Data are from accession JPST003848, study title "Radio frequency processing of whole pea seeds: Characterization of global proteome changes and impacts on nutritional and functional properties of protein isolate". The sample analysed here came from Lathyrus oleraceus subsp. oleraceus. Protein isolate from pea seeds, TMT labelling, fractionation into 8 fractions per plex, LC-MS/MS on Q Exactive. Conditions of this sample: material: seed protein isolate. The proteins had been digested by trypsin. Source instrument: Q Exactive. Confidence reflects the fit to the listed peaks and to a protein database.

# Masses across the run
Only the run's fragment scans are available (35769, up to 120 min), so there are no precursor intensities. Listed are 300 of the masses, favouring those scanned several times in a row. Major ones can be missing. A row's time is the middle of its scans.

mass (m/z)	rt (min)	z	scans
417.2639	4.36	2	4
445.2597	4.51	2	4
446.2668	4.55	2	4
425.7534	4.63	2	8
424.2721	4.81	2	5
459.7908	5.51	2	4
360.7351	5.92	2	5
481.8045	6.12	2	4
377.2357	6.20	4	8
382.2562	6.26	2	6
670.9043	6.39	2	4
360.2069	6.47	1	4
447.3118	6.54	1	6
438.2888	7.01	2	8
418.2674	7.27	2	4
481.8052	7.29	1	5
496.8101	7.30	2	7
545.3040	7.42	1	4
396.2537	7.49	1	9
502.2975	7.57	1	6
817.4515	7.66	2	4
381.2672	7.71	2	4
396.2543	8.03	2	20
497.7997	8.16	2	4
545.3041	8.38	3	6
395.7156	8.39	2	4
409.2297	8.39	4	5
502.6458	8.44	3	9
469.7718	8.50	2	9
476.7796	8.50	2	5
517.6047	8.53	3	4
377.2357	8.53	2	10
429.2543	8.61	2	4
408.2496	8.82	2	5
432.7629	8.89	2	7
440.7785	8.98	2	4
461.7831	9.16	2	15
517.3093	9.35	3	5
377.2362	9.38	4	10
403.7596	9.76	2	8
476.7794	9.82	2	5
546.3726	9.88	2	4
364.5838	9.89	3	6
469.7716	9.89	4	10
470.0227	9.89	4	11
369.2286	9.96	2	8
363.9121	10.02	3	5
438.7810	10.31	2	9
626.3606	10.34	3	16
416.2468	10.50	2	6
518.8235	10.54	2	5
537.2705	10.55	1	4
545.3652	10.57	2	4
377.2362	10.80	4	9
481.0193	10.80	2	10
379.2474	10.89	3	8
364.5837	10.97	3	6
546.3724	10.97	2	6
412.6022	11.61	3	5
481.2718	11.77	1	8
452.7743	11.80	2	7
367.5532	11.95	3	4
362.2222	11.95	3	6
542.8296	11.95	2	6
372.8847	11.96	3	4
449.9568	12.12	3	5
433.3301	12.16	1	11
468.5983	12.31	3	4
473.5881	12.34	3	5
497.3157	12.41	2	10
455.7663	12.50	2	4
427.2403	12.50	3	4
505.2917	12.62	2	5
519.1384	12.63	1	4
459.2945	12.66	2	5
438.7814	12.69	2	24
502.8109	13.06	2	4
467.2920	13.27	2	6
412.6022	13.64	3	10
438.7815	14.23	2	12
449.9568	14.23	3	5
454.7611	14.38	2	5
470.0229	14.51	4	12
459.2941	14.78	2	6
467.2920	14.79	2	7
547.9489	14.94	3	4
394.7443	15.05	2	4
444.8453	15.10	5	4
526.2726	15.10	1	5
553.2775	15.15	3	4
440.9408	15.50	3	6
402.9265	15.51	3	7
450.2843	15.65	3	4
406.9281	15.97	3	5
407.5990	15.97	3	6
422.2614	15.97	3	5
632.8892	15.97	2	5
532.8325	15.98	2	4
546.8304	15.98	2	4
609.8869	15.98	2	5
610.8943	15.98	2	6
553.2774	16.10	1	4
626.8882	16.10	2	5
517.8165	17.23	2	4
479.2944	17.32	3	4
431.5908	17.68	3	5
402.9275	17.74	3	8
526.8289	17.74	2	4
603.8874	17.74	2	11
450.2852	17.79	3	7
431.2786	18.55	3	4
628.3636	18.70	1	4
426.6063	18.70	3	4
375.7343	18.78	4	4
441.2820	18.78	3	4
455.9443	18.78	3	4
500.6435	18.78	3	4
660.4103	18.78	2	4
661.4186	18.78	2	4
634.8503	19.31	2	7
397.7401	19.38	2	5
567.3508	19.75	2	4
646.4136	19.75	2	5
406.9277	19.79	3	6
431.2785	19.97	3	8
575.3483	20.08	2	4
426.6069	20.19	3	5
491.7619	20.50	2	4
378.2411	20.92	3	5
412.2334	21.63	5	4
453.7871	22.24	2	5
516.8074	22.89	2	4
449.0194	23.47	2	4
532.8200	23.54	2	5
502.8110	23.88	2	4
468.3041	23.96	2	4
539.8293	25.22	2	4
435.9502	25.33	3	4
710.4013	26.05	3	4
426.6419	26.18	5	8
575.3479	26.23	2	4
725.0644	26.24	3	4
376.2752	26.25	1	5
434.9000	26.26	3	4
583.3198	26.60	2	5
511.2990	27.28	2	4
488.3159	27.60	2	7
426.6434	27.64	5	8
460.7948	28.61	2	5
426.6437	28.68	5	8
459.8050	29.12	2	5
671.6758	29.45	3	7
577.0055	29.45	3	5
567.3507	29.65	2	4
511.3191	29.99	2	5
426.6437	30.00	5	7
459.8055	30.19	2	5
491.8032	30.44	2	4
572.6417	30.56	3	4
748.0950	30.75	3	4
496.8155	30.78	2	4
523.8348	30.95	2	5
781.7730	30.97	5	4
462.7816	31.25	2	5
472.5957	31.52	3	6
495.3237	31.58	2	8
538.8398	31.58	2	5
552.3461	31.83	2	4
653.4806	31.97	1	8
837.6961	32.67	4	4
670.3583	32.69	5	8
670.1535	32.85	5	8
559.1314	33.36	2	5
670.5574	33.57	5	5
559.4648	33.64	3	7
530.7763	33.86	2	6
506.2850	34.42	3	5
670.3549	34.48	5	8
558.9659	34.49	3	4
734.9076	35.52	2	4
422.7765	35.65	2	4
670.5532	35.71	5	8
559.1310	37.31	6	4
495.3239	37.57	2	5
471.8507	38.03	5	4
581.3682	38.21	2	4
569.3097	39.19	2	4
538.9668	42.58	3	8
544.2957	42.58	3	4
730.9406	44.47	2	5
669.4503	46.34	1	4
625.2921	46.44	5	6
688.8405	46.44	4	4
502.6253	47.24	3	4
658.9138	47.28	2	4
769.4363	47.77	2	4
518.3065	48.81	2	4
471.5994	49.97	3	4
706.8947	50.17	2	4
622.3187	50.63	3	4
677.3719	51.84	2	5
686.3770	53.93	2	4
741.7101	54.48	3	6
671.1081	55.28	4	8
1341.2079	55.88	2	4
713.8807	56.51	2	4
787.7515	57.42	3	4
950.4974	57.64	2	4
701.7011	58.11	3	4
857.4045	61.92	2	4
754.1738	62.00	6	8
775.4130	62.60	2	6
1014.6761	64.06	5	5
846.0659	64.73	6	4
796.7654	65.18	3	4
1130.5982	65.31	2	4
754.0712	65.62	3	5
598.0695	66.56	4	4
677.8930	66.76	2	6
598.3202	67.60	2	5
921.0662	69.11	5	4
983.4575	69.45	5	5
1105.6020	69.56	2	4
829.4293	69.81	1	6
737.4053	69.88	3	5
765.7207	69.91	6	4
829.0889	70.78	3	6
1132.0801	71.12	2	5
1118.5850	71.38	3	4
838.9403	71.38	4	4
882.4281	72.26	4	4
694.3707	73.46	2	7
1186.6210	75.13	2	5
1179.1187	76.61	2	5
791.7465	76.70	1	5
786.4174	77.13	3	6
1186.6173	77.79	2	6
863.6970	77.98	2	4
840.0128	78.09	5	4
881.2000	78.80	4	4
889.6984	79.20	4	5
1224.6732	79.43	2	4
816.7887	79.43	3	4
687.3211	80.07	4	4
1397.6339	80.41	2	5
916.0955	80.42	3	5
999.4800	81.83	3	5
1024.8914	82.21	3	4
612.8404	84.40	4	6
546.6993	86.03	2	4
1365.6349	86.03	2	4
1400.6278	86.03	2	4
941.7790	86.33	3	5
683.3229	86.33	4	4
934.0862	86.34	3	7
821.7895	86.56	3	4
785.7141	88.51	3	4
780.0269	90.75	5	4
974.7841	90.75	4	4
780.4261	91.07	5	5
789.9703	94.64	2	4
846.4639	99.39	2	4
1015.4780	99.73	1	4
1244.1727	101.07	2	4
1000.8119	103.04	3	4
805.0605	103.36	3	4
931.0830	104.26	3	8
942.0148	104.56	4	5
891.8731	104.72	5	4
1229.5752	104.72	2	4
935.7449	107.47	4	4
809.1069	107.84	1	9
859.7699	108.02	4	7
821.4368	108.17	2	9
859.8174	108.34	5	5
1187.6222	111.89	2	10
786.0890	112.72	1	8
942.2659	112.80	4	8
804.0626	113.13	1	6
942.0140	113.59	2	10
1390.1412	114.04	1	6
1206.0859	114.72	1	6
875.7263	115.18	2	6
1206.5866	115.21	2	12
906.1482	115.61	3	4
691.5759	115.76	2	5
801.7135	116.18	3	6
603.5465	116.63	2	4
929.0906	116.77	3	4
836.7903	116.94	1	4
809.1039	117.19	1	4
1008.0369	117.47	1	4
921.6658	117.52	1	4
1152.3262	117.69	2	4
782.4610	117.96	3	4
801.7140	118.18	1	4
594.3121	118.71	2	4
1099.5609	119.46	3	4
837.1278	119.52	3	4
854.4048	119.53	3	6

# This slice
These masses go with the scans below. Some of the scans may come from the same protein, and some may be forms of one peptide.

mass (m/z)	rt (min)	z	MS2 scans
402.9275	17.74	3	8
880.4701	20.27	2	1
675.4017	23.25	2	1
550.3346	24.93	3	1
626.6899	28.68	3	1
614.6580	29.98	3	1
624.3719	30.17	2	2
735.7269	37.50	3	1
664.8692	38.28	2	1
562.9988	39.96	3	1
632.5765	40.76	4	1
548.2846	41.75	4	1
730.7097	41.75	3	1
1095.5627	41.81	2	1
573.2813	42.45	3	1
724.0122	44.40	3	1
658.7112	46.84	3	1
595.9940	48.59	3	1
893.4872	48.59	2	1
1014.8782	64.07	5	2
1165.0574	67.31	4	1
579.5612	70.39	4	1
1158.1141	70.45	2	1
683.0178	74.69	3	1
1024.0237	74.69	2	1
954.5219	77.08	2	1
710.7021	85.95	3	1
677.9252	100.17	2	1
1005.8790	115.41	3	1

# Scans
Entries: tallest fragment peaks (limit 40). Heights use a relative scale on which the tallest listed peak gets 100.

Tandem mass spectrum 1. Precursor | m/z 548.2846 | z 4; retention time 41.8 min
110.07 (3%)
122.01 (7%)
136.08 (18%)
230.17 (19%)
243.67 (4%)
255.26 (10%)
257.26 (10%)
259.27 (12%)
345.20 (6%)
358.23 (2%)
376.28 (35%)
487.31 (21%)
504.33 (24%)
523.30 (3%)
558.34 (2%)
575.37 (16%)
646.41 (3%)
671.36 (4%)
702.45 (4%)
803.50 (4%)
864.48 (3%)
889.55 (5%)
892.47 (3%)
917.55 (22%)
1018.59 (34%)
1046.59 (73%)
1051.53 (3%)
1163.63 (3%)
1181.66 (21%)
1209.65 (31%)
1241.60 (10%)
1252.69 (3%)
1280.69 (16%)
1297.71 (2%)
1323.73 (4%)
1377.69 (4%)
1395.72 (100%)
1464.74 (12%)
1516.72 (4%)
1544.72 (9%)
Marked peaks:
376.28,y1
504.33,y2
575.37,y3
646.41,y4
345.20,b1
702.45,b2
803.50,b3
917.55,b4
1046.59,b5
1209.65,b6
1280.69,b7
1395.72,b8
1544.72,b9
487.31,y2-NH3
558.34,y3-NH3
889.55,a4
1018.59,a5
1181.66,a6
1252.69,a7
1516.72,a9
136.08,Y immonium
230.17,cleaved tag
Assignment: [+229.1629]-DK[+229.1629]TNEYADC[+45.9877]AAQK[+229.1629] (good)

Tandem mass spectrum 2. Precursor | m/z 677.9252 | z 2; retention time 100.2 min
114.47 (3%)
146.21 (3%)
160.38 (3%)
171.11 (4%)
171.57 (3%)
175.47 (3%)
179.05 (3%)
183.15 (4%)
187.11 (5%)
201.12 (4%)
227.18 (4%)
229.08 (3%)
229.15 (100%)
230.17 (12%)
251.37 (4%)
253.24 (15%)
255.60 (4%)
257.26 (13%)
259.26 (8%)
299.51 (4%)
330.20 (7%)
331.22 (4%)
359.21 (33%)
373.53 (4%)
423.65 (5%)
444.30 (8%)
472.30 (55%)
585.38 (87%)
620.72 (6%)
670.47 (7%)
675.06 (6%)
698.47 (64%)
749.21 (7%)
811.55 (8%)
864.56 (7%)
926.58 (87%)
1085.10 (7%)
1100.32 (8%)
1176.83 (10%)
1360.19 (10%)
Marked peaks:
229.15,y2
330.20,y3
359.21,b1
472.30,b2
585.38,b3
698.47,b4
811.55,b5
926.58,b6
331.22,a1
444.30,a2
670.47,a4
201.12,int VT
227.18,int LL
230.17,cleaved tag
Assignment: (tmt)-ELLLLDVTPL (firm)

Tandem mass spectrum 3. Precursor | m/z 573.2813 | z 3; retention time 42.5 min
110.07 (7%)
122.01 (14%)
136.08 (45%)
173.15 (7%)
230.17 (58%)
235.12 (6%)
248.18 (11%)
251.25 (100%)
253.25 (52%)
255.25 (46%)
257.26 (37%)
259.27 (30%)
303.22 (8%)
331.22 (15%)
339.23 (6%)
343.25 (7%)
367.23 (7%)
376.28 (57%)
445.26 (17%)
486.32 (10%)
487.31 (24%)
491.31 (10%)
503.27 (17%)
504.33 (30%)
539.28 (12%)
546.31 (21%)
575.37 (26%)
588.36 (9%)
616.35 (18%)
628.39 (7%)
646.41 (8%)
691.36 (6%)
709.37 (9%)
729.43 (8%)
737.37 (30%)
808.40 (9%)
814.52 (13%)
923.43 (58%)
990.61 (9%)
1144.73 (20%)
Against scan 1, this peptide measures about 472.29 Da lighter. Shared peaks include that scan's y1, y2, y3 and y4. Moved by the same mass: scan 1's b3 to 331.22 (b1 here), b4 to 445.26 (b2 here), b6 to 737.37 (b4 here), b7 to 808.40 (b5 here), b8 to 923.43 (b6 here).
Marked peaks:
376.28,y1
504.33,y2
575.37,y3
646.41,y4
331.22,b1
445.26,b2
737.37,b4
808.40,b5
923.43,b6
486.32,y2-H2O
487.31,y2-NH3
303.22,a1
546.31,a3
709.37,a4
136.08,Y immonium
230.17,cleaved tag
Assignment: [+229.1629]-TNEYADC[+45.9877]AAQK[+229.1629] (good)

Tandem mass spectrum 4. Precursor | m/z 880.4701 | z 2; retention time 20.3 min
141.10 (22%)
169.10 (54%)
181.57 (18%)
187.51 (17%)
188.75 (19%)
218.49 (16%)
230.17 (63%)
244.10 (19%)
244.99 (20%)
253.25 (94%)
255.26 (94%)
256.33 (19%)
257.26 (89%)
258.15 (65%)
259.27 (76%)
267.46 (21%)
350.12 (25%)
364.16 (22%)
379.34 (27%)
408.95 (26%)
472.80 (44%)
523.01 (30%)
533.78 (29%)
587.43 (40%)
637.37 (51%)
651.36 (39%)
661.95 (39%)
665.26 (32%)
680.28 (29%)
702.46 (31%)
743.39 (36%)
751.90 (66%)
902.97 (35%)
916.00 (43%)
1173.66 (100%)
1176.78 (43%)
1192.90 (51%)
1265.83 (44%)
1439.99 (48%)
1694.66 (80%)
Marked peaks:
258.15,y3
587.43,b1
1173.66,b6
651.36,b7^2
751.90,b9^2
743.39,b9-NH3^2
230.17,cleaved tag
Assignment: (tmt)-K(tmt)QQESNQSNPAA (good)

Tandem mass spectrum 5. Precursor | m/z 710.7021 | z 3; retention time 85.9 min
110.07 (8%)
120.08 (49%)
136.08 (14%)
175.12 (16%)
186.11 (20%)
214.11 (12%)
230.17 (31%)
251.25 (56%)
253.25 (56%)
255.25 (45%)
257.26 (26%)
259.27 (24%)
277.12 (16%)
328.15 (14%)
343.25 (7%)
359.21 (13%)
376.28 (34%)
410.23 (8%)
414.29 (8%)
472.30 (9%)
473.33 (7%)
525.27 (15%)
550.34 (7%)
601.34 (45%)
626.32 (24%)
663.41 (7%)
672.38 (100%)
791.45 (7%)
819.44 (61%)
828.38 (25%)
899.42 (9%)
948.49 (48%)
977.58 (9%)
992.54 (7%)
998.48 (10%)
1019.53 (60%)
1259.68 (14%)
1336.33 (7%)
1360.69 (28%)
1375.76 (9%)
Marked peaks:
376.28,y1
525.27,y2
626.32,y3
828.38,y5
899.42,y6
998.48,y7
359.21,b1
472.30,b2
601.34,b3
672.38,b4
819.44,b5
948.49,b6
1019.53,b7
791.45,a5
277.12,int FE
120.08,F immonium
230.17,cleaved tag
Assignment: [+229.1629]-ELEAFEALVASDTC[+45.9877]K[+229.1629] (good)

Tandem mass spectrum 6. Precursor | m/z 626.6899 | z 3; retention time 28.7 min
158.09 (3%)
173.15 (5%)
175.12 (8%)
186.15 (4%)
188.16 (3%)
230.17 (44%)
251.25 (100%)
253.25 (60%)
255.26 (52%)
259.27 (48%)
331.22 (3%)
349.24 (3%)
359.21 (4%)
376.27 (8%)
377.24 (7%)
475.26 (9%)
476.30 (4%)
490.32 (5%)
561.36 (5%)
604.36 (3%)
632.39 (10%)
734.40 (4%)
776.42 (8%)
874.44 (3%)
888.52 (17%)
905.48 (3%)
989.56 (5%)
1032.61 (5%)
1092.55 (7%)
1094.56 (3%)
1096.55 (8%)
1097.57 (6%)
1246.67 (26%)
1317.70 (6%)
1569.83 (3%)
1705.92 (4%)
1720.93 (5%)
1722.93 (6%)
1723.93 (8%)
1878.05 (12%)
Marked peaks:
376.27,y1
490.32,y2
561.36,y3
632.39,y4
359.21,b1
888.52,b4
989.56,b5
1246.67,b8
1317.70,b9
331.22,a1
1878.05,parent
230.17,cleaved tag
Assignment: (tmt)-EGK(tmt)DTAADAANK(tmt) (firm)

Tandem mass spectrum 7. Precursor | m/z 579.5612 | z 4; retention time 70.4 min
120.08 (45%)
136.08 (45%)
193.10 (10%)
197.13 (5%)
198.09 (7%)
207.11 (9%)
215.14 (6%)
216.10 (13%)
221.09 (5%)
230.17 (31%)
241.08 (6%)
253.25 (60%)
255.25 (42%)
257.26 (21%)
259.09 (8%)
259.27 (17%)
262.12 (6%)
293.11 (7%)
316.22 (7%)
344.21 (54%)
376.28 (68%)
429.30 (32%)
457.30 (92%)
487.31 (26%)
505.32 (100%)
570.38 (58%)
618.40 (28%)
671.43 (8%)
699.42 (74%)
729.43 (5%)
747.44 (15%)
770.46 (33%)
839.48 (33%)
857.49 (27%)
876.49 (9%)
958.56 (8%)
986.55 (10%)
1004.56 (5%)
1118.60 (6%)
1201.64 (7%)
Marked peaks:
376.28,y1
505.32,y2
618.40,y3
747.44,y4
876.49,y5
344.21,b1
457.30,b2
570.38,b3
699.42,b4
770.46,b5
857.49,b6
1004.56,b7
1118.60,b8
487.31,y2-H2O
729.43,y4-H2O
839.48,b6-H2O
986.55,b7-H2O
1201.64,b9-H2O
316.22,a1
429.30,a2
671.43,a4
193.10,int GY-CO
198.09,int NT-H2O
216.10,int NT
221.09,int GY
241.08,int EE-H2O
259.09,int EE
262.12,int FN
293.11,int YE
120.08,F immonium
136.08,Y immonium
230.17,cleaved tag
Assignment: (tmt)-NILEASFNTGYEEIEK(tmt) (fair)

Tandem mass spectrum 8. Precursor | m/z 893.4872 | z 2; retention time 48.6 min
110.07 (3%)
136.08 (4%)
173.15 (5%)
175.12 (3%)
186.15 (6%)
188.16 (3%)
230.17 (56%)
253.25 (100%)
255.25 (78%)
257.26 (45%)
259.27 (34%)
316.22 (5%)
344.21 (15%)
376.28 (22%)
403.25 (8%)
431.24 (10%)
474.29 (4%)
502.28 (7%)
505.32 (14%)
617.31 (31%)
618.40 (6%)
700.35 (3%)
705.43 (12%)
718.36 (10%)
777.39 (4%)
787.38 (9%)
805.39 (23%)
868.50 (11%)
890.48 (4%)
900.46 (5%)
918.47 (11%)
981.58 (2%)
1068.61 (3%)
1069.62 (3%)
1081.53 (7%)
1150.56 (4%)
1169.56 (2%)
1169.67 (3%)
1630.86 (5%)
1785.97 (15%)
Marked peaks:
376.28,y1
505.32,y2
618.40,y3
705.43,y4
868.50,y5
981.58,y6
1068.61,y7
1169.67,y8
344.21,b1
431.24,b2
502.28,b3
617.31,b4
718.36,b5
805.39,b6
918.47,b7
1081.53,b8
700.35,b5-H2O
787.38,b6-H2O
900.46,b7-H2O
1150.56,b9-H2O
316.22,a1
403.25,a2
474.29,a3
777.39,a6
890.48,a7
1785.97,parent
136.08,Y immonium
230.17,cleaved tag
Assignment: (tmt)-NSADTSIYSIEK(tmt) (firm)

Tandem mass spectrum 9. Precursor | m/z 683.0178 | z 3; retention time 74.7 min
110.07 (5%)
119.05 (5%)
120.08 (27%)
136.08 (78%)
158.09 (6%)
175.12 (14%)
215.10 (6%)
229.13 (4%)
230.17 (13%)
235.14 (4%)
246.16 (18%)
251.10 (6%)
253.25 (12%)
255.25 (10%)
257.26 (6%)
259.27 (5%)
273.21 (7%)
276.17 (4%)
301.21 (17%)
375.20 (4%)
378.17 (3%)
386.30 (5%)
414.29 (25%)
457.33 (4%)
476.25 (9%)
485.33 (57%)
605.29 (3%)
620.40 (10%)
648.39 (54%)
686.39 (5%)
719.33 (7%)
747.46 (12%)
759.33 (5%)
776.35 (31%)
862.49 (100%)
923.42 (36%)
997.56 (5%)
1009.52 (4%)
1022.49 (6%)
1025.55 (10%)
Marked peaks:
175.12,y1
246.16,y2
375.20,y3
476.25,y4
605.29,y5
719.33,y6
776.35,y7
923.42,y8
1022.49,y9
301.21,b1
414.29,b2
485.33,b3
648.39,b4
747.46,b5
862.49,b6
1025.55,b7
158.09,y1-NH3
229.13,y2-NH3
759.33,y7-NH3
273.21,a1
386.30,a2
457.33,a3
620.40,a4
997.56,a7
215.10,int VD
378.17,int YVD
120.08,F immonium
136.08,Y immonium
230.17,cleaved tag
Assignment: (tmt)-ALAYVDYVFGNETEAR (firm)

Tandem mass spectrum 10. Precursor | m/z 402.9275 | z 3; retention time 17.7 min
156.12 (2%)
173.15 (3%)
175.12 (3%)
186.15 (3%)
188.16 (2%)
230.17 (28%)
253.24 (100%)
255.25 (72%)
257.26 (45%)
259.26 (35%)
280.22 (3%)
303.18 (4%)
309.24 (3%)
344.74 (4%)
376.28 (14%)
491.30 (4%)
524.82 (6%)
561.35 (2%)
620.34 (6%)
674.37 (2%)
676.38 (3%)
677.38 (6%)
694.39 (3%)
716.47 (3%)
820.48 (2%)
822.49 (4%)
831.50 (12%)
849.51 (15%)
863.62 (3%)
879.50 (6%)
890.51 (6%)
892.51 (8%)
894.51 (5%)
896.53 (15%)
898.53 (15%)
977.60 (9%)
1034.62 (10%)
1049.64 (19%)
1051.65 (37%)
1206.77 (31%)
Marked peaks: no ion series assigned
Assignment: unknown

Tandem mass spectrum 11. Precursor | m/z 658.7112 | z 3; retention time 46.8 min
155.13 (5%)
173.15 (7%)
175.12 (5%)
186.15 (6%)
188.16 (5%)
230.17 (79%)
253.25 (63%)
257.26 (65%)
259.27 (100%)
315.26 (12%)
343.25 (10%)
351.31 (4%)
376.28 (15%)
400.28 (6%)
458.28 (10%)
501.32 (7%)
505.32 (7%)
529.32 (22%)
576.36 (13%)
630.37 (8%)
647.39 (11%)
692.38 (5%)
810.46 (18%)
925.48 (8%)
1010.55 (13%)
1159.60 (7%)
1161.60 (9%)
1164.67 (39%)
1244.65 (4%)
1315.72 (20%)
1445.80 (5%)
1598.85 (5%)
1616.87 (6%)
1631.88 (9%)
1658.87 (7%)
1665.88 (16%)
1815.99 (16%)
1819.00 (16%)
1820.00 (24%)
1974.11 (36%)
Marked peaks:
376.28,y1
505.32,y2
576.36,y3
647.39,y4
810.46,y5
925.48,y6
1445.80,y8
1631.88,y10
343.25,b1
400.28,b2
529.32,b3
692.38,b4
1164.67,b6
1598.85,b10
630.37,y4-NH3
315.26,a1
501.32,a3
1974.11,parent
230.17,cleaved tag
Assignment: (tmt)-LGEYK(tmt)DYAAEK(tmt) (firm)

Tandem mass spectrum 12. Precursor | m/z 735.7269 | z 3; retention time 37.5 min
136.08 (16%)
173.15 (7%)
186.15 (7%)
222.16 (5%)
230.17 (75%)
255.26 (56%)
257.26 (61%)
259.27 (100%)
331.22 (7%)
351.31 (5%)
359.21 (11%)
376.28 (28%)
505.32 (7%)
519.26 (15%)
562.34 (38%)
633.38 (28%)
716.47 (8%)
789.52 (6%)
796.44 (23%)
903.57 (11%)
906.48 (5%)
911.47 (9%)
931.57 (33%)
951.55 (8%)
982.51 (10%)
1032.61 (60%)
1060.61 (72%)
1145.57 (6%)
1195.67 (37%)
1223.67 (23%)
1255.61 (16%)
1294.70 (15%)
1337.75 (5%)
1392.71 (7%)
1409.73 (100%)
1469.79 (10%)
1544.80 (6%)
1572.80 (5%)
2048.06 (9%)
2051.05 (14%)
Marked peaks:
376.28,y1
505.32,y2
562.34,y3
633.38,y4
796.44,y5
911.47,y6
982.51,y7
1145.57,y8
359.21,b1
716.47,b2
931.57,b4
1060.61,b5
1223.67,b6
1294.70,b7
1409.73,b8
1572.80,b9
1392.71,b8-NH3
331.22,a1
789.52,a3
903.57,a4
1032.61,a5
1195.67,a6
1544.80,a9
136.08,Y immonium
230.17,cleaved tag
Assignment: (tmt)-EK(tmt)TNEYADYAGEK(tmt) (firm)

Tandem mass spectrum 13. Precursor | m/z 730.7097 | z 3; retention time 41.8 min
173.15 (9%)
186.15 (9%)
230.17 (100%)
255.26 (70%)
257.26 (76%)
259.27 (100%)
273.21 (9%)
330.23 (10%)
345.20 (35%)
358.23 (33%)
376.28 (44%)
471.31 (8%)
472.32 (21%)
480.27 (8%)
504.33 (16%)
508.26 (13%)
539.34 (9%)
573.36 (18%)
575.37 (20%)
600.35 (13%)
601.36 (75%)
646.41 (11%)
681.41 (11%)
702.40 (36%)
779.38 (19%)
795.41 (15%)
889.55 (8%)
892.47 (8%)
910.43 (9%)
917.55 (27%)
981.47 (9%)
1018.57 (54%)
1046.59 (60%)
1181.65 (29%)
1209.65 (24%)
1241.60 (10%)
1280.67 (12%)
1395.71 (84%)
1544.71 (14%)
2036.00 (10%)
The same neutral mass as scan 1, at another charge and at about the same time. Shared peaks include scan 1's b5, b6, b8, b9, y1, y2, y3 and y4.
Marked peaks:
376.28,y1
504.33,y2
575.37,y3
646.41,y4
795.41,y5
910.43,y6
981.47,y7
345.20,b1
917.55,b4
1046.59,b5
1209.65,b6
1395.71,b8
1544.71,b9
889.55,a4
1181.65,a6
230.17,cleaved tag
Assignment: [+229.1629]-DK[+229.1629]TNEYADC[+45.9877]AAQK[+229.1629] (good)

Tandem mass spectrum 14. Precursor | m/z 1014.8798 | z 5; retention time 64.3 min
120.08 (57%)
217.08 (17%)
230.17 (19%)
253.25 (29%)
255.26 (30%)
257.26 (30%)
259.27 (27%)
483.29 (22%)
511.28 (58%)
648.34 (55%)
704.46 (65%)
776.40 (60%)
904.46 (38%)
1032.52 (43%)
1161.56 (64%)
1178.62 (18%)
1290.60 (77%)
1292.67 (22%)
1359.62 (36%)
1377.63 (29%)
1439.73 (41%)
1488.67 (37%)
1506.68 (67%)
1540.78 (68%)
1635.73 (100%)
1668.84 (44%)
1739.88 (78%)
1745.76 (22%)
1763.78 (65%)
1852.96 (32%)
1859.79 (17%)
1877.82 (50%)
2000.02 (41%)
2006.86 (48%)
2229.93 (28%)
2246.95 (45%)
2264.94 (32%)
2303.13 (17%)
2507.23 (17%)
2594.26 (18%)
Marked peaks: no ion series assigned
Assignment: unknown

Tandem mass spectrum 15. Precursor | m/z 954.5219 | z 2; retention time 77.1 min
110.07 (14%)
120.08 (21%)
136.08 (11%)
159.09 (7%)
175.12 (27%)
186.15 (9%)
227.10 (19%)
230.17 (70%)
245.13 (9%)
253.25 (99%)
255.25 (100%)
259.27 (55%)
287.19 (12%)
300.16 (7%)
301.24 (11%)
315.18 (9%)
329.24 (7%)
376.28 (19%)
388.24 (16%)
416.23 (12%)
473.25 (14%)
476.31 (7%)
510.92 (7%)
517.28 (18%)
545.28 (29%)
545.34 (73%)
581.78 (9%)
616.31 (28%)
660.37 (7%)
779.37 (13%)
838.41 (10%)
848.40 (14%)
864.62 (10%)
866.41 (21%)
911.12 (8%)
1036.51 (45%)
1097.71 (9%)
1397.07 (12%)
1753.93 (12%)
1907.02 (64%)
Marked peaks:
175.12,y1
545.34,y5
660.37,y6
287.19,b1
416.23,b2
545.28,b3
616.31,b4
779.37,b5
866.41,b6
1036.51,b8
245.13,y2-NH3
848.40,b6-H2O
388.24,a2
517.28,a3
838.41,a6
300.16,int DAL
136.08,Y immonium
230.17,cleaved tag
Assignment: (tmt)-GEEAYSLGLVDALVSR (firm)

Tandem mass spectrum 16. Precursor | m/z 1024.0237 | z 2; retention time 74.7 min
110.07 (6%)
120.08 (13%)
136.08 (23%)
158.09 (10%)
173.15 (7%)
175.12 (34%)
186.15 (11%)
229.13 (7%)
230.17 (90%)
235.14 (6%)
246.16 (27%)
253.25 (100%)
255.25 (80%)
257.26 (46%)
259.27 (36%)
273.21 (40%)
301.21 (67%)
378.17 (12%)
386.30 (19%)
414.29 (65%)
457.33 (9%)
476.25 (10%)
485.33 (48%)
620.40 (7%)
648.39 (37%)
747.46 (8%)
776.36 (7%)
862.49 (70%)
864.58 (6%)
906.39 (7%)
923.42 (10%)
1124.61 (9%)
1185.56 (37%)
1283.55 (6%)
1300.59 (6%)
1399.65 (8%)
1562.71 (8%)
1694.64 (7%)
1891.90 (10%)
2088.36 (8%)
The same neutral mass as scan 9, in a different charge state and at about the same time. Shared peaks include that scan's b4, b5, b6, y1, y2, y4, y7 and y8.
Marked peaks:
175.12,y1
246.16,y2
476.25,y4
776.36,y7
923.42,y8
1185.56,y10
1300.59,y11
1399.65,y12
1562.71,y13
301.21,b1
414.29,b2
485.33,b3
648.39,b4
747.46,b5
862.49,b6
1124.61,b8
158.09,y1-NH3
229.13,y2-NH3
906.39,y8-NH3
1283.55,y11-NH3
273.21,a1
386.30,a2
457.33,a3
620.40,a4
378.17,int YVD
120.08,F immonium
136.08,Y immonium
230.17,cleaved tag
Assignment: (tmt)-ALAYVDYVFGNETEAR (firm)

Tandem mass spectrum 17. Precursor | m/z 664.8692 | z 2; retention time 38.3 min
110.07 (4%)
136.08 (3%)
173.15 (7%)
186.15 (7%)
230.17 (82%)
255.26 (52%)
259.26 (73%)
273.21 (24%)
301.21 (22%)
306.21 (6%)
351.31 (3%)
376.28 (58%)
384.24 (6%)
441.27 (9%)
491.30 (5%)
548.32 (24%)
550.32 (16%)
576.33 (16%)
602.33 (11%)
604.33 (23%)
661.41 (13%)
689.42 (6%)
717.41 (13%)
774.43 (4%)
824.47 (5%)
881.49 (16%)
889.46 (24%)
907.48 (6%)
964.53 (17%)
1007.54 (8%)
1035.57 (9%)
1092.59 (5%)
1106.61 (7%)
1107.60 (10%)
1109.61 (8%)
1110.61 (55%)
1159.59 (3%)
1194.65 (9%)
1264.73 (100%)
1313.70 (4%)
Marked peaks:
376.28,y1
491.30,y2
548.32,y3
661.41,y4
824.47,y5
881.49,y6
301.21,b1
964.53,y7-CH4SO
384.24,b2-CH4SO
441.27,b3-CH4SO
604.33,b4-CH4SO
717.41,b5-CH4SO
774.43,b6-CH4SO
889.46,b7-CH4SO
273.21,a1
136.08,Y immonium
230.17,cleaved tag
Assignment: (tmt)-AM(ox)GYLGDK(tmt) (firm)

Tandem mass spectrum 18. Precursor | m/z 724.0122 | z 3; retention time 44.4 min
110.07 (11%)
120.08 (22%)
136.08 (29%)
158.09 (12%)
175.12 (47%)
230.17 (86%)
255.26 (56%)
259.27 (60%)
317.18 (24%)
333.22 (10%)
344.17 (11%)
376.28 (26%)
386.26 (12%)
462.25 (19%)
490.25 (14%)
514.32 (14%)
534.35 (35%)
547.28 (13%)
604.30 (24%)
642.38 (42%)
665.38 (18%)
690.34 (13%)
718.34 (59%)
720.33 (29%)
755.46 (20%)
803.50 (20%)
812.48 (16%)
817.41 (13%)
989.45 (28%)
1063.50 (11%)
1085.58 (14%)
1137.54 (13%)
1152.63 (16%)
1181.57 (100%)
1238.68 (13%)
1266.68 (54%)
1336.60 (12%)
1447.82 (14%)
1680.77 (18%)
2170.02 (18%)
Marked peaks:
175.12,y1
462.25,y3
720.33,y5
1181.57,y9
1680.77,y15
490.25,b2
547.28,b3
604.30,b4
718.34,b5
817.41,b6
989.45,b8
158.09,y1-NH3
344.17,y2-NH3
1063.50,y8-NH3
1336.60,y11-NH3
333.22,a1
690.34,a5
2170.02,parent
120.08,F immonium
230.17,cleaved tag
Assignment: (tmt)-MEGGNVGDTGFREETWR (firm)

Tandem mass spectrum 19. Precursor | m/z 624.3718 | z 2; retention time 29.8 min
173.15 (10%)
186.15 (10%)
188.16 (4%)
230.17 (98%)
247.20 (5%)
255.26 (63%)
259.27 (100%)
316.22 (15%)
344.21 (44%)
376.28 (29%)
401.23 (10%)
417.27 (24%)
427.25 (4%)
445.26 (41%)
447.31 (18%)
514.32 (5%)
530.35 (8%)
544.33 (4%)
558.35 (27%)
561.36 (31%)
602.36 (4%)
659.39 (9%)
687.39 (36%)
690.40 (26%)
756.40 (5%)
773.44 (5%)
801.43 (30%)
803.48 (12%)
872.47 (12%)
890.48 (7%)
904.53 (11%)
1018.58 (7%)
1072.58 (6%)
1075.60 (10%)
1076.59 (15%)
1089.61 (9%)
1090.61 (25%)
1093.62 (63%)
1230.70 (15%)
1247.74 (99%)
Marked peaks:
376.28,y1
447.31,y2
561.36,y3
690.40,y4
803.48,y5
904.53,y6
344.21,b1
445.26,b2
558.35,b3
687.39,b4
801.43,b5
872.47,b6
544.33,y3-NH3
427.25,b2-H2O
316.22,a1
417.27,a2
530.35,a3
659.39,a4
773.44,a5
1247.74,parent
230.17,cleaved tag
Assignment: (tmt)-NTLENAK(tmt) (firm)

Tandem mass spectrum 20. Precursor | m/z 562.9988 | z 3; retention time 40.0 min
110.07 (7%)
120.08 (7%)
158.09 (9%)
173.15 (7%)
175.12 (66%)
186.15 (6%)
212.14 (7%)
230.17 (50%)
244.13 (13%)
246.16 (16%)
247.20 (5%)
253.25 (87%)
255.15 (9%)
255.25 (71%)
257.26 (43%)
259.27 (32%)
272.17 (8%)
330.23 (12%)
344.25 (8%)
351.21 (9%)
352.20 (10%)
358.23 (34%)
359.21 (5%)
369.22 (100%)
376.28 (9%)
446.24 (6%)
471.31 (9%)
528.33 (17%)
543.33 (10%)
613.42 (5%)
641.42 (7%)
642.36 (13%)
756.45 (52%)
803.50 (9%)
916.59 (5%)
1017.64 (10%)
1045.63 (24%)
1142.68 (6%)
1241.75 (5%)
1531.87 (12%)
Marked peaks:
175.12,y1
246.16,y2
642.36,y6
1241.75,y9
446.24,b2
803.50,b3
916.59,b4
1045.63,b5
1142.68,b6
158.09,y1-NH3
1017.64,a5
230.17,cleaved tag
Assignment: (tmt)-TDK(tmt)IEPLGEAR (firm)

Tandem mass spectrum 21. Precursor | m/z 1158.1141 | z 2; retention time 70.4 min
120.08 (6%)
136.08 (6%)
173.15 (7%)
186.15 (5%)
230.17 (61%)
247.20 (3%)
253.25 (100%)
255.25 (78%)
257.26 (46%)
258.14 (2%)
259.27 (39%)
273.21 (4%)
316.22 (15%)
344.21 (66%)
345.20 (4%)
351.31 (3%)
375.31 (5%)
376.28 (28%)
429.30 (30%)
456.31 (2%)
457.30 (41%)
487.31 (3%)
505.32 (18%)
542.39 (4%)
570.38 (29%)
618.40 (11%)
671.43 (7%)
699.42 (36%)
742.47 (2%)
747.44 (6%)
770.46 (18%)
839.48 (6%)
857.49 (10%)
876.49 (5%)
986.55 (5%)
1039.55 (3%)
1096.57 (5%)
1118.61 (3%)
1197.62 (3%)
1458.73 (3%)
Marked peaks:
376.28,y1
505.32,y2
618.40,y3
747.44,y4
876.49,y5
1039.55,y6
1096.57,y7
1197.62,y8
1458.73,y10
344.21,b1
457.30,b2
570.38,b3
699.42,b4
770.46,b5
857.49,b6
1118.61,b8
487.31,y2-H2O
839.48,b6-H2O
986.55,b7-H2O
316.22,a1
429.30,a2
542.39,a3
671.43,a4
742.47,a5
120.08,F immonium
136.08,Y immonium
230.17,cleaved tag
Assignment: (tmt)-NILEASFNTGYEEIEK(tmt) (fair)

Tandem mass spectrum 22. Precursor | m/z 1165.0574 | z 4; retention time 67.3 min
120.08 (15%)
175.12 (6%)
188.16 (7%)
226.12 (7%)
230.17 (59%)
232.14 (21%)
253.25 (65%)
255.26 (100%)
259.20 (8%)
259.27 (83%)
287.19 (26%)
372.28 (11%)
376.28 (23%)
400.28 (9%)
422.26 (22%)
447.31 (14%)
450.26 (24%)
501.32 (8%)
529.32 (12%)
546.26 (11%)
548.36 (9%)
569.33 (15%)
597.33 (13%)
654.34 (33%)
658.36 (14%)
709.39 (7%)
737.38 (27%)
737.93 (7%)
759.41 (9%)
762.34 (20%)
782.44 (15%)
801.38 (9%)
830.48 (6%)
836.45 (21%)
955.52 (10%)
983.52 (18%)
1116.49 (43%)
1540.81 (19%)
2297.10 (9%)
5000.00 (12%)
Marked peaks:
376.28,y1
836.45,y12^2
287.19,b1
400.28,b2
259.20,a1
372.28,a2
120.08,F immonium
230.17,cleaved tag
Assignment: [+229.1629]-GIPVPPGC[+45.9877]TC[+45.9877]NNAVEGFFM[+15.9949]EYHPSTYHSHSVVRRSSK[+229.1629] (tentative)

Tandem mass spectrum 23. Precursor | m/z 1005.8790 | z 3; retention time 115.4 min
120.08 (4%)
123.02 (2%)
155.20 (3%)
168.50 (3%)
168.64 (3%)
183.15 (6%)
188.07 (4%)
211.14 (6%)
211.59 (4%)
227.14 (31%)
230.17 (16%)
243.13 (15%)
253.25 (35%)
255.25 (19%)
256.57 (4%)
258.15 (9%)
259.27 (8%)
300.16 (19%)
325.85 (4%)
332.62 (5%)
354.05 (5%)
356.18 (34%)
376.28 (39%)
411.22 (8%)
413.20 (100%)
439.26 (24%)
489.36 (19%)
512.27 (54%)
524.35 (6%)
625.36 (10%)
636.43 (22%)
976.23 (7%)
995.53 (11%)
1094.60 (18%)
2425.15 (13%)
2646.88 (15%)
Marked peaks:
376.28,y1
489.36,y2
636.43,y3
995.53,y6
1094.60,y7
227.14,b2
356.18,b3
413.20,b4
512.27,b5
625.36,b6
183.15,int PL-CO
211.14,int PL
243.13,int LE
258.15,int SAV
300.16,int LEG
439.26,int PLLD
120.08,F immonium
230.17,cleaved tag
Assignment: (ac)-ALEGVLLGM(ox)GNPLLDISAVVDEDFLK(tmt) (good)

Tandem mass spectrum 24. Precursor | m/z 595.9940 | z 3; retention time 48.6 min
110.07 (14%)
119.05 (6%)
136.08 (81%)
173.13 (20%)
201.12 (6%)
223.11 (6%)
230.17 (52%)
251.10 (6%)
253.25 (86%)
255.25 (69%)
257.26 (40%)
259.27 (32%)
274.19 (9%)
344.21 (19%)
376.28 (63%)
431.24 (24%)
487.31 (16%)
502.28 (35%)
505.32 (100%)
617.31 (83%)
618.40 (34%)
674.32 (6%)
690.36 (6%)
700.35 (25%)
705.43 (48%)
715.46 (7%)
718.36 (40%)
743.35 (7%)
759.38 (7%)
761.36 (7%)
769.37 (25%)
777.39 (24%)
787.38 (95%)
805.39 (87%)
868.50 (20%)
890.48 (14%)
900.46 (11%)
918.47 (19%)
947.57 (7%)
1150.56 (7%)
Same neutral mass as scan 8, at another charge and at about the same time. Shared peaks include that scan's b5, b6, b7, y1, y2, y3, y4 and y5.
Marked peaks:
376.28,y1
505.32,y2
618.40,y3
705.43,y4
868.50,y5
344.21,b1
431.24,b2
502.28,b3
617.31,b4
718.36,b5
805.39,b6
918.47,b7
487.31,y2-H2O
700.35,b5-H2O
787.38,b6-H2O
900.46,b7-H2O
1150.56,b9-H2O
690.36,a5
777.39,a6
890.48,a7
173.13,int SI-CO
201.12,int SI
223.11,int YS-CO
251.10,int YS
136.08,Y immonium
230.17,cleaved tag
Assignment: (tmt)-NSADTSIYSIEK(tmt) (firm)

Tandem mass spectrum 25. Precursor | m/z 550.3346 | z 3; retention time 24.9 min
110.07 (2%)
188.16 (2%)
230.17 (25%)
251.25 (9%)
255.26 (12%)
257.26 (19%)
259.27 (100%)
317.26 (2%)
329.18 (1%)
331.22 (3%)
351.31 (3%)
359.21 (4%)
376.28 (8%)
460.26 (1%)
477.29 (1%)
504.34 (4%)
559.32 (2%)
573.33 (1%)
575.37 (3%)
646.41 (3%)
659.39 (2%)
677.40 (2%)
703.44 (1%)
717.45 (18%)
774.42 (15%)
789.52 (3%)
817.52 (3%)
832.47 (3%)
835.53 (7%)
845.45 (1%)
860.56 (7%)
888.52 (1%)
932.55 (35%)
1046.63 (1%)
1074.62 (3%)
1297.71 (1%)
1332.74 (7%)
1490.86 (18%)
Marked peaks:
376.28,y1
504.34,y2
575.37,y3
646.41,y4
717.45,y5
832.47,y6
359.21,b1
460.26,b2
817.52,b3
932.55,b4
1074.62,b6
573.33,b7^2
331.22,a1
789.52,a3
1046.63,a6
230.17,cleaved tag
Assignment: (tmt)-ETK(tmt)DAAAQK(tmt) (firm)

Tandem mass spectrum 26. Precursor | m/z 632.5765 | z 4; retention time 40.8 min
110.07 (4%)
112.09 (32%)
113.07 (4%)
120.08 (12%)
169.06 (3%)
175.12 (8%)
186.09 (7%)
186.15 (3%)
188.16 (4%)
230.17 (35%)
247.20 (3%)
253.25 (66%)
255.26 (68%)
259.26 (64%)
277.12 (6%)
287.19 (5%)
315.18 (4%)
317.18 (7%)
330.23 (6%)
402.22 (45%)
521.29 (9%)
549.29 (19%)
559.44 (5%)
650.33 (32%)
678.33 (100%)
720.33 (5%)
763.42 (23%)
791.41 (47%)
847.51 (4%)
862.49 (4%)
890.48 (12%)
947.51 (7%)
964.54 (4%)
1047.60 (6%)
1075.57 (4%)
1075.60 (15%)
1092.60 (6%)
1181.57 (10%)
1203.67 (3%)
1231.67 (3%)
Compared with scan 18, the neutral mass is about 357.26 Da heavier. Recurring here: scan 18's y1, y5 and y9. Moved by the same mass: that scan's b2 to 847.51 (b3 here), b5 to 1075.60 (b6 here).
Marked peaks:
175.12,y1
720.33,y5
1181.57,y9
847.51,b3
1075.60,b6
1231.67,b8
559.44,a1
1047.60,a6
112.09,R-NH3 immonium
120.08,F immonium
230.17,cleaved tag
Assignment: (tmt)-K(tmt)MEGGNVGDTGFREETWR (good)

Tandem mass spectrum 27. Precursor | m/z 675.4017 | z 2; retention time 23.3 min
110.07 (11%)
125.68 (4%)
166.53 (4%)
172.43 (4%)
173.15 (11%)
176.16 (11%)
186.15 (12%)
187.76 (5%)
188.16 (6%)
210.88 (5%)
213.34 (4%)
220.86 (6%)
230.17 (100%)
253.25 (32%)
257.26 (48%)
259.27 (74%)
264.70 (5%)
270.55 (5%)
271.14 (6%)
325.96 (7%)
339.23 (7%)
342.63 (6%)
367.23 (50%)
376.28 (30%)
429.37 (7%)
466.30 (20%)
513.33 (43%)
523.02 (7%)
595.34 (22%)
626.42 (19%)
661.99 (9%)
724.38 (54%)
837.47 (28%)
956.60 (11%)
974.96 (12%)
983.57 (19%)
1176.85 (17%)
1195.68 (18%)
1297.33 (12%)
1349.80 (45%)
Marked peaks:
376.28,y1
513.33,y2
626.42,y3
983.57,y6
367.23,b1
466.30,b2
595.34,b3
724.38,b4
837.47,b5
339.23,a1
1349.80,parent
110.07,H immonium
230.17,cleaved tag
Assignment: (tmt)-HVEEIHK(tmt) (firm)

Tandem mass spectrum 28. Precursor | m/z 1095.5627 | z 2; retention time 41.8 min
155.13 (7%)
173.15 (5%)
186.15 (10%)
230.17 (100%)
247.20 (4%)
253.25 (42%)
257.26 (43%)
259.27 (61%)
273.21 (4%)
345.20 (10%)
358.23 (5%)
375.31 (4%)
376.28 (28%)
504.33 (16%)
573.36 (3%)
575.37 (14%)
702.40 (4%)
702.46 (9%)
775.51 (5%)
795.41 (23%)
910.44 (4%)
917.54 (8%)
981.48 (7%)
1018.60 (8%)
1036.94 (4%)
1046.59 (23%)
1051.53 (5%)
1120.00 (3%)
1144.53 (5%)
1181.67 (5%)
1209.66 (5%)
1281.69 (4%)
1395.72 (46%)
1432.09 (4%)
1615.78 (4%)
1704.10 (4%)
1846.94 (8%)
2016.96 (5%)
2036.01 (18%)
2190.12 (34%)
Same neutral mass as scan 1, in a different charge state and at about the same time. The peaks in common include that scan's b2, b4, b5, b6, b8, y1, y2 and y3.
Marked peaks:
376.28,y1
504.33,y2
575.37,y3
795.41,y5
910.44,y6
981.48,y7
1144.53,y8
345.20,b1
702.46,b2
917.54,b4
1046.59,b5
1209.66,b6
1395.72,b8
1615.78,b10
775.51,a3
1018.60,a5
2190.12,parent
573.36,int K[+229.1629]TN
702.40,int K[+229.1629]TNE
230.17,cleaved tag
Assignment: [+229.1629]-DK[+229.1629]TNEYADC[+45.9877]AAQK[+229.1629] (good)

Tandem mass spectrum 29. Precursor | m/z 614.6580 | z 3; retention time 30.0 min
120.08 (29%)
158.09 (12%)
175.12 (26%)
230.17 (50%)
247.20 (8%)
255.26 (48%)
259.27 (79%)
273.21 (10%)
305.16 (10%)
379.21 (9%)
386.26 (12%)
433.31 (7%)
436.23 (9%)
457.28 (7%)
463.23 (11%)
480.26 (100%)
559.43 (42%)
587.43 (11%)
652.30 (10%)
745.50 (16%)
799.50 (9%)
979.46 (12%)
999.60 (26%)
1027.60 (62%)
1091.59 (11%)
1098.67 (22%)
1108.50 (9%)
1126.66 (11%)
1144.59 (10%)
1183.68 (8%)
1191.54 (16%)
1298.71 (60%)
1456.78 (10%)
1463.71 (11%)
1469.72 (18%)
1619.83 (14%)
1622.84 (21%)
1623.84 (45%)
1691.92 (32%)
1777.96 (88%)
Marked peaks:
175.12,y1
379.21,y3
480.26,y4
652.30,y6
979.46,y10
1108.50,y11
587.43,b1
1091.59,b6
158.09,y1-NH3
305.16,y2-NH3
463.23,y4-NH3
1191.54,y12-CH4SO
799.50,b3-CH4SO
1027.60,b6-CH4SO
1126.66,b7-CH4SO
1183.68,b8-CH4SO
1298.71,b9-CH4SO
1456.78,b11-CH4SO
559.43,a1
120.08,F immonium
230.17,cleaved tag
Assignment: (tmt)-K(tmt)M(ox)EGGNVGDTGFR (firm)

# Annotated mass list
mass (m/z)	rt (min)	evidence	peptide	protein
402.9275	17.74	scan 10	no label	-
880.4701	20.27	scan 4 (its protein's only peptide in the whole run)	(tmt)-K(tmt)QQESNQSNPAA	BolA-like protein 2 (A0A9D4ZVQ3) (rests on one peptide)
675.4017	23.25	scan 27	(tmt)-HVEEIHK(tmt)	Late embryogenesis abundant protein ECP63-like domain-containing protein (A0A9D5A5D8)
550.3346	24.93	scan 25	(tmt)-ETK(tmt)DAAAQK(tmt)	Late embryogenesis abundant protein ECP63-like domain-containing protein (A0A9D5A5D8)
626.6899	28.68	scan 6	(tmt)-EGK(tmt)DTAADAANK(tmt)	Late embryogenesis abundant protein ECP63-like domain-containing protein (A0A9D5A5D8)
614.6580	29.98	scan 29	(tmt)-K(tmt)M(ox)EGGNVGDTGFR	Late embryogenesis abundant protein ECP63-like domain-containing protein (A0A9D5A5D8)
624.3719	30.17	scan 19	(tmt)-NTLENAK(tmt)	Late embryogenesis abundant protein ECP63-like domain-containing protein (A0A9D5A5D8)
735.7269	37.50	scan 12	(tmt)-EK(tmt)TNEYADYAGEK(tmt)	Late embryogenesis abundant protein ECP63-like domain-containing protein (A0A9D5A5D8)
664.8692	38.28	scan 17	(tmt)-AM(ox)GYLGDK(tmt)	Late embryogenesis abundant protein ECP63-like domain-containing protein (A0A9D5A5D8)
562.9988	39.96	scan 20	(tmt)-TDK(tmt)IEPLGEAR	Peroxisomal fatty acid beta-oxidation multifunctional protein mfp2 (A0A9D5GZ09)
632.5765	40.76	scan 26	(tmt)-K(tmt)MEGGNVGDTGFREETWR	Late embryogenesis abundant protein ECP63-like domain-containing protein (A0A9D5A5D8)
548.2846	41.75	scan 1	[+229.1629]-DK[+229.1629]TNEYADC[+45.9877]AAQK[+229.1629]	Late embryogenesis abundant protein ECP63-like domain-containing protein (A0A9D5A5D8)
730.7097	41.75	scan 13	[+229.1629]-DK[+229.1629]TNEYADC[+45.9877]AAQK[+229.1629]	Late embryogenesis abundant protein ECP63-like domain-containing protein (A0A9D5A5D8)
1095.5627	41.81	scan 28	[+229.1629]-DK[+229.1629]TNEYADC[+45.9877]AAQK[+229.1629]	Late embryogenesis abundant protein ECP63-like domain-containing protein (A0A9D5A5D8)
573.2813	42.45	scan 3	[+229.1629]-TNEYADC[+45.9877]AAQK[+229.1629]	Late embryogenesis abundant protein ECP63-like domain-containing protein (A0A9D5A5D8)
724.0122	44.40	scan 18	(tmt)-MEGGNVGDTGFREETWR	Late embryogenesis abundant protein ECP63-like domain-containing protein (A0A9D5A5D8)
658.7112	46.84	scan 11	(tmt)-LGEYK(tmt)DYAAEK(tmt)	Late embryogenesis abundant protein ECP63-like domain-containing protein (A0A9D5A5D8)
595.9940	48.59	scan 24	(tmt)-NSADTSIYSIEK(tmt)	HSP1
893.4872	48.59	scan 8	(tmt)-NSADTSIYSIEK(tmt)	HSP1
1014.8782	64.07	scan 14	no label	-
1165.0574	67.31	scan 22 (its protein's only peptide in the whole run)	[+229.1629]-GIPVPPGC[+45.9877]TC[+45.9877]NNAVEGFFM[+15.9949]EYHPSTYHSHSVVRRSSK[+229.1629] (uncertain)	CSC1-like protein hyp1 (A0A9D4Y3U3), if the peptide is right (rests on one peptide)
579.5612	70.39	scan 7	(tmt)-NILEASFNTGYEEIEK(tmt) (uncertain)	-
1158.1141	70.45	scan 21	(tmt)-NILEASFNTGYEEIEK(tmt) (uncertain)	-
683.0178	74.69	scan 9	(tmt)-ALAYVDYVFGNETEAR	Adenosine kinase (A0A9D5A7P3)
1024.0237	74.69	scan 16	(tmt)-ALAYVDYVFGNETEAR	Adenosine kinase (A0A9D5A7P3)
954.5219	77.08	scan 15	(tmt)-GEEAYSLGLVDALVSR	Peroxisomal fatty acid beta-oxidation multifunctional protein mfp2 (A0A9D5GZ09)
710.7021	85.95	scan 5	[+229.1629]-ELEAFEALVASDTC[+45.9877]K[+229.1629]	Peroxisomal fatty acid beta-oxidation multifunctional protein mfp2 (A0A9D5GZ09)
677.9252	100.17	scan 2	(tmt)-ELLLLDVTPL	HSP1
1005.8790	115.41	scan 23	(ac)-ALEGVLLGM(ox)GNPLLDISAVVDEDFLK(tmt)	Adenosine kinase (A0A9D5A7P3)

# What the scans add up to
- Scans 1, 3, 6, 11, 12, 13, 17, 18, 19, 25, 26, 27, 28 and 29: 12 peptides of Late embryogenesis abundant protein ECP63-like domain-containing protein (KIW84_062107, A0A9D5A5D8). These scans cover residues 8-14, 46-52, 126-134, 155-167, 177-189, 219-229, 232-251 and 302-319 of its 373 residues.
- Scans 2, 8 and 24: 2 peptides of Heat shock 70 kDa protein, mitochondrial (HSP1, P37900). These scans cover residues 432-441 and 581-592 of its 675 residues.
- Scans 5, 15 and 20: 3 peptides of Peroxisomal fatty acid beta-oxidation multifunctional protein mfp2 (KIW84_014301, A0A9D5GZ09). These scans cover residues 172-187, 215-225 and 267-281 of its 722 residues.
- Scans 9, 16 and 23: 2 peptides of Adenosine kinase (KIW84_061963, A0A9D5A7P3). These scans cover residues 2-27 and 209-224 of its 341 residues.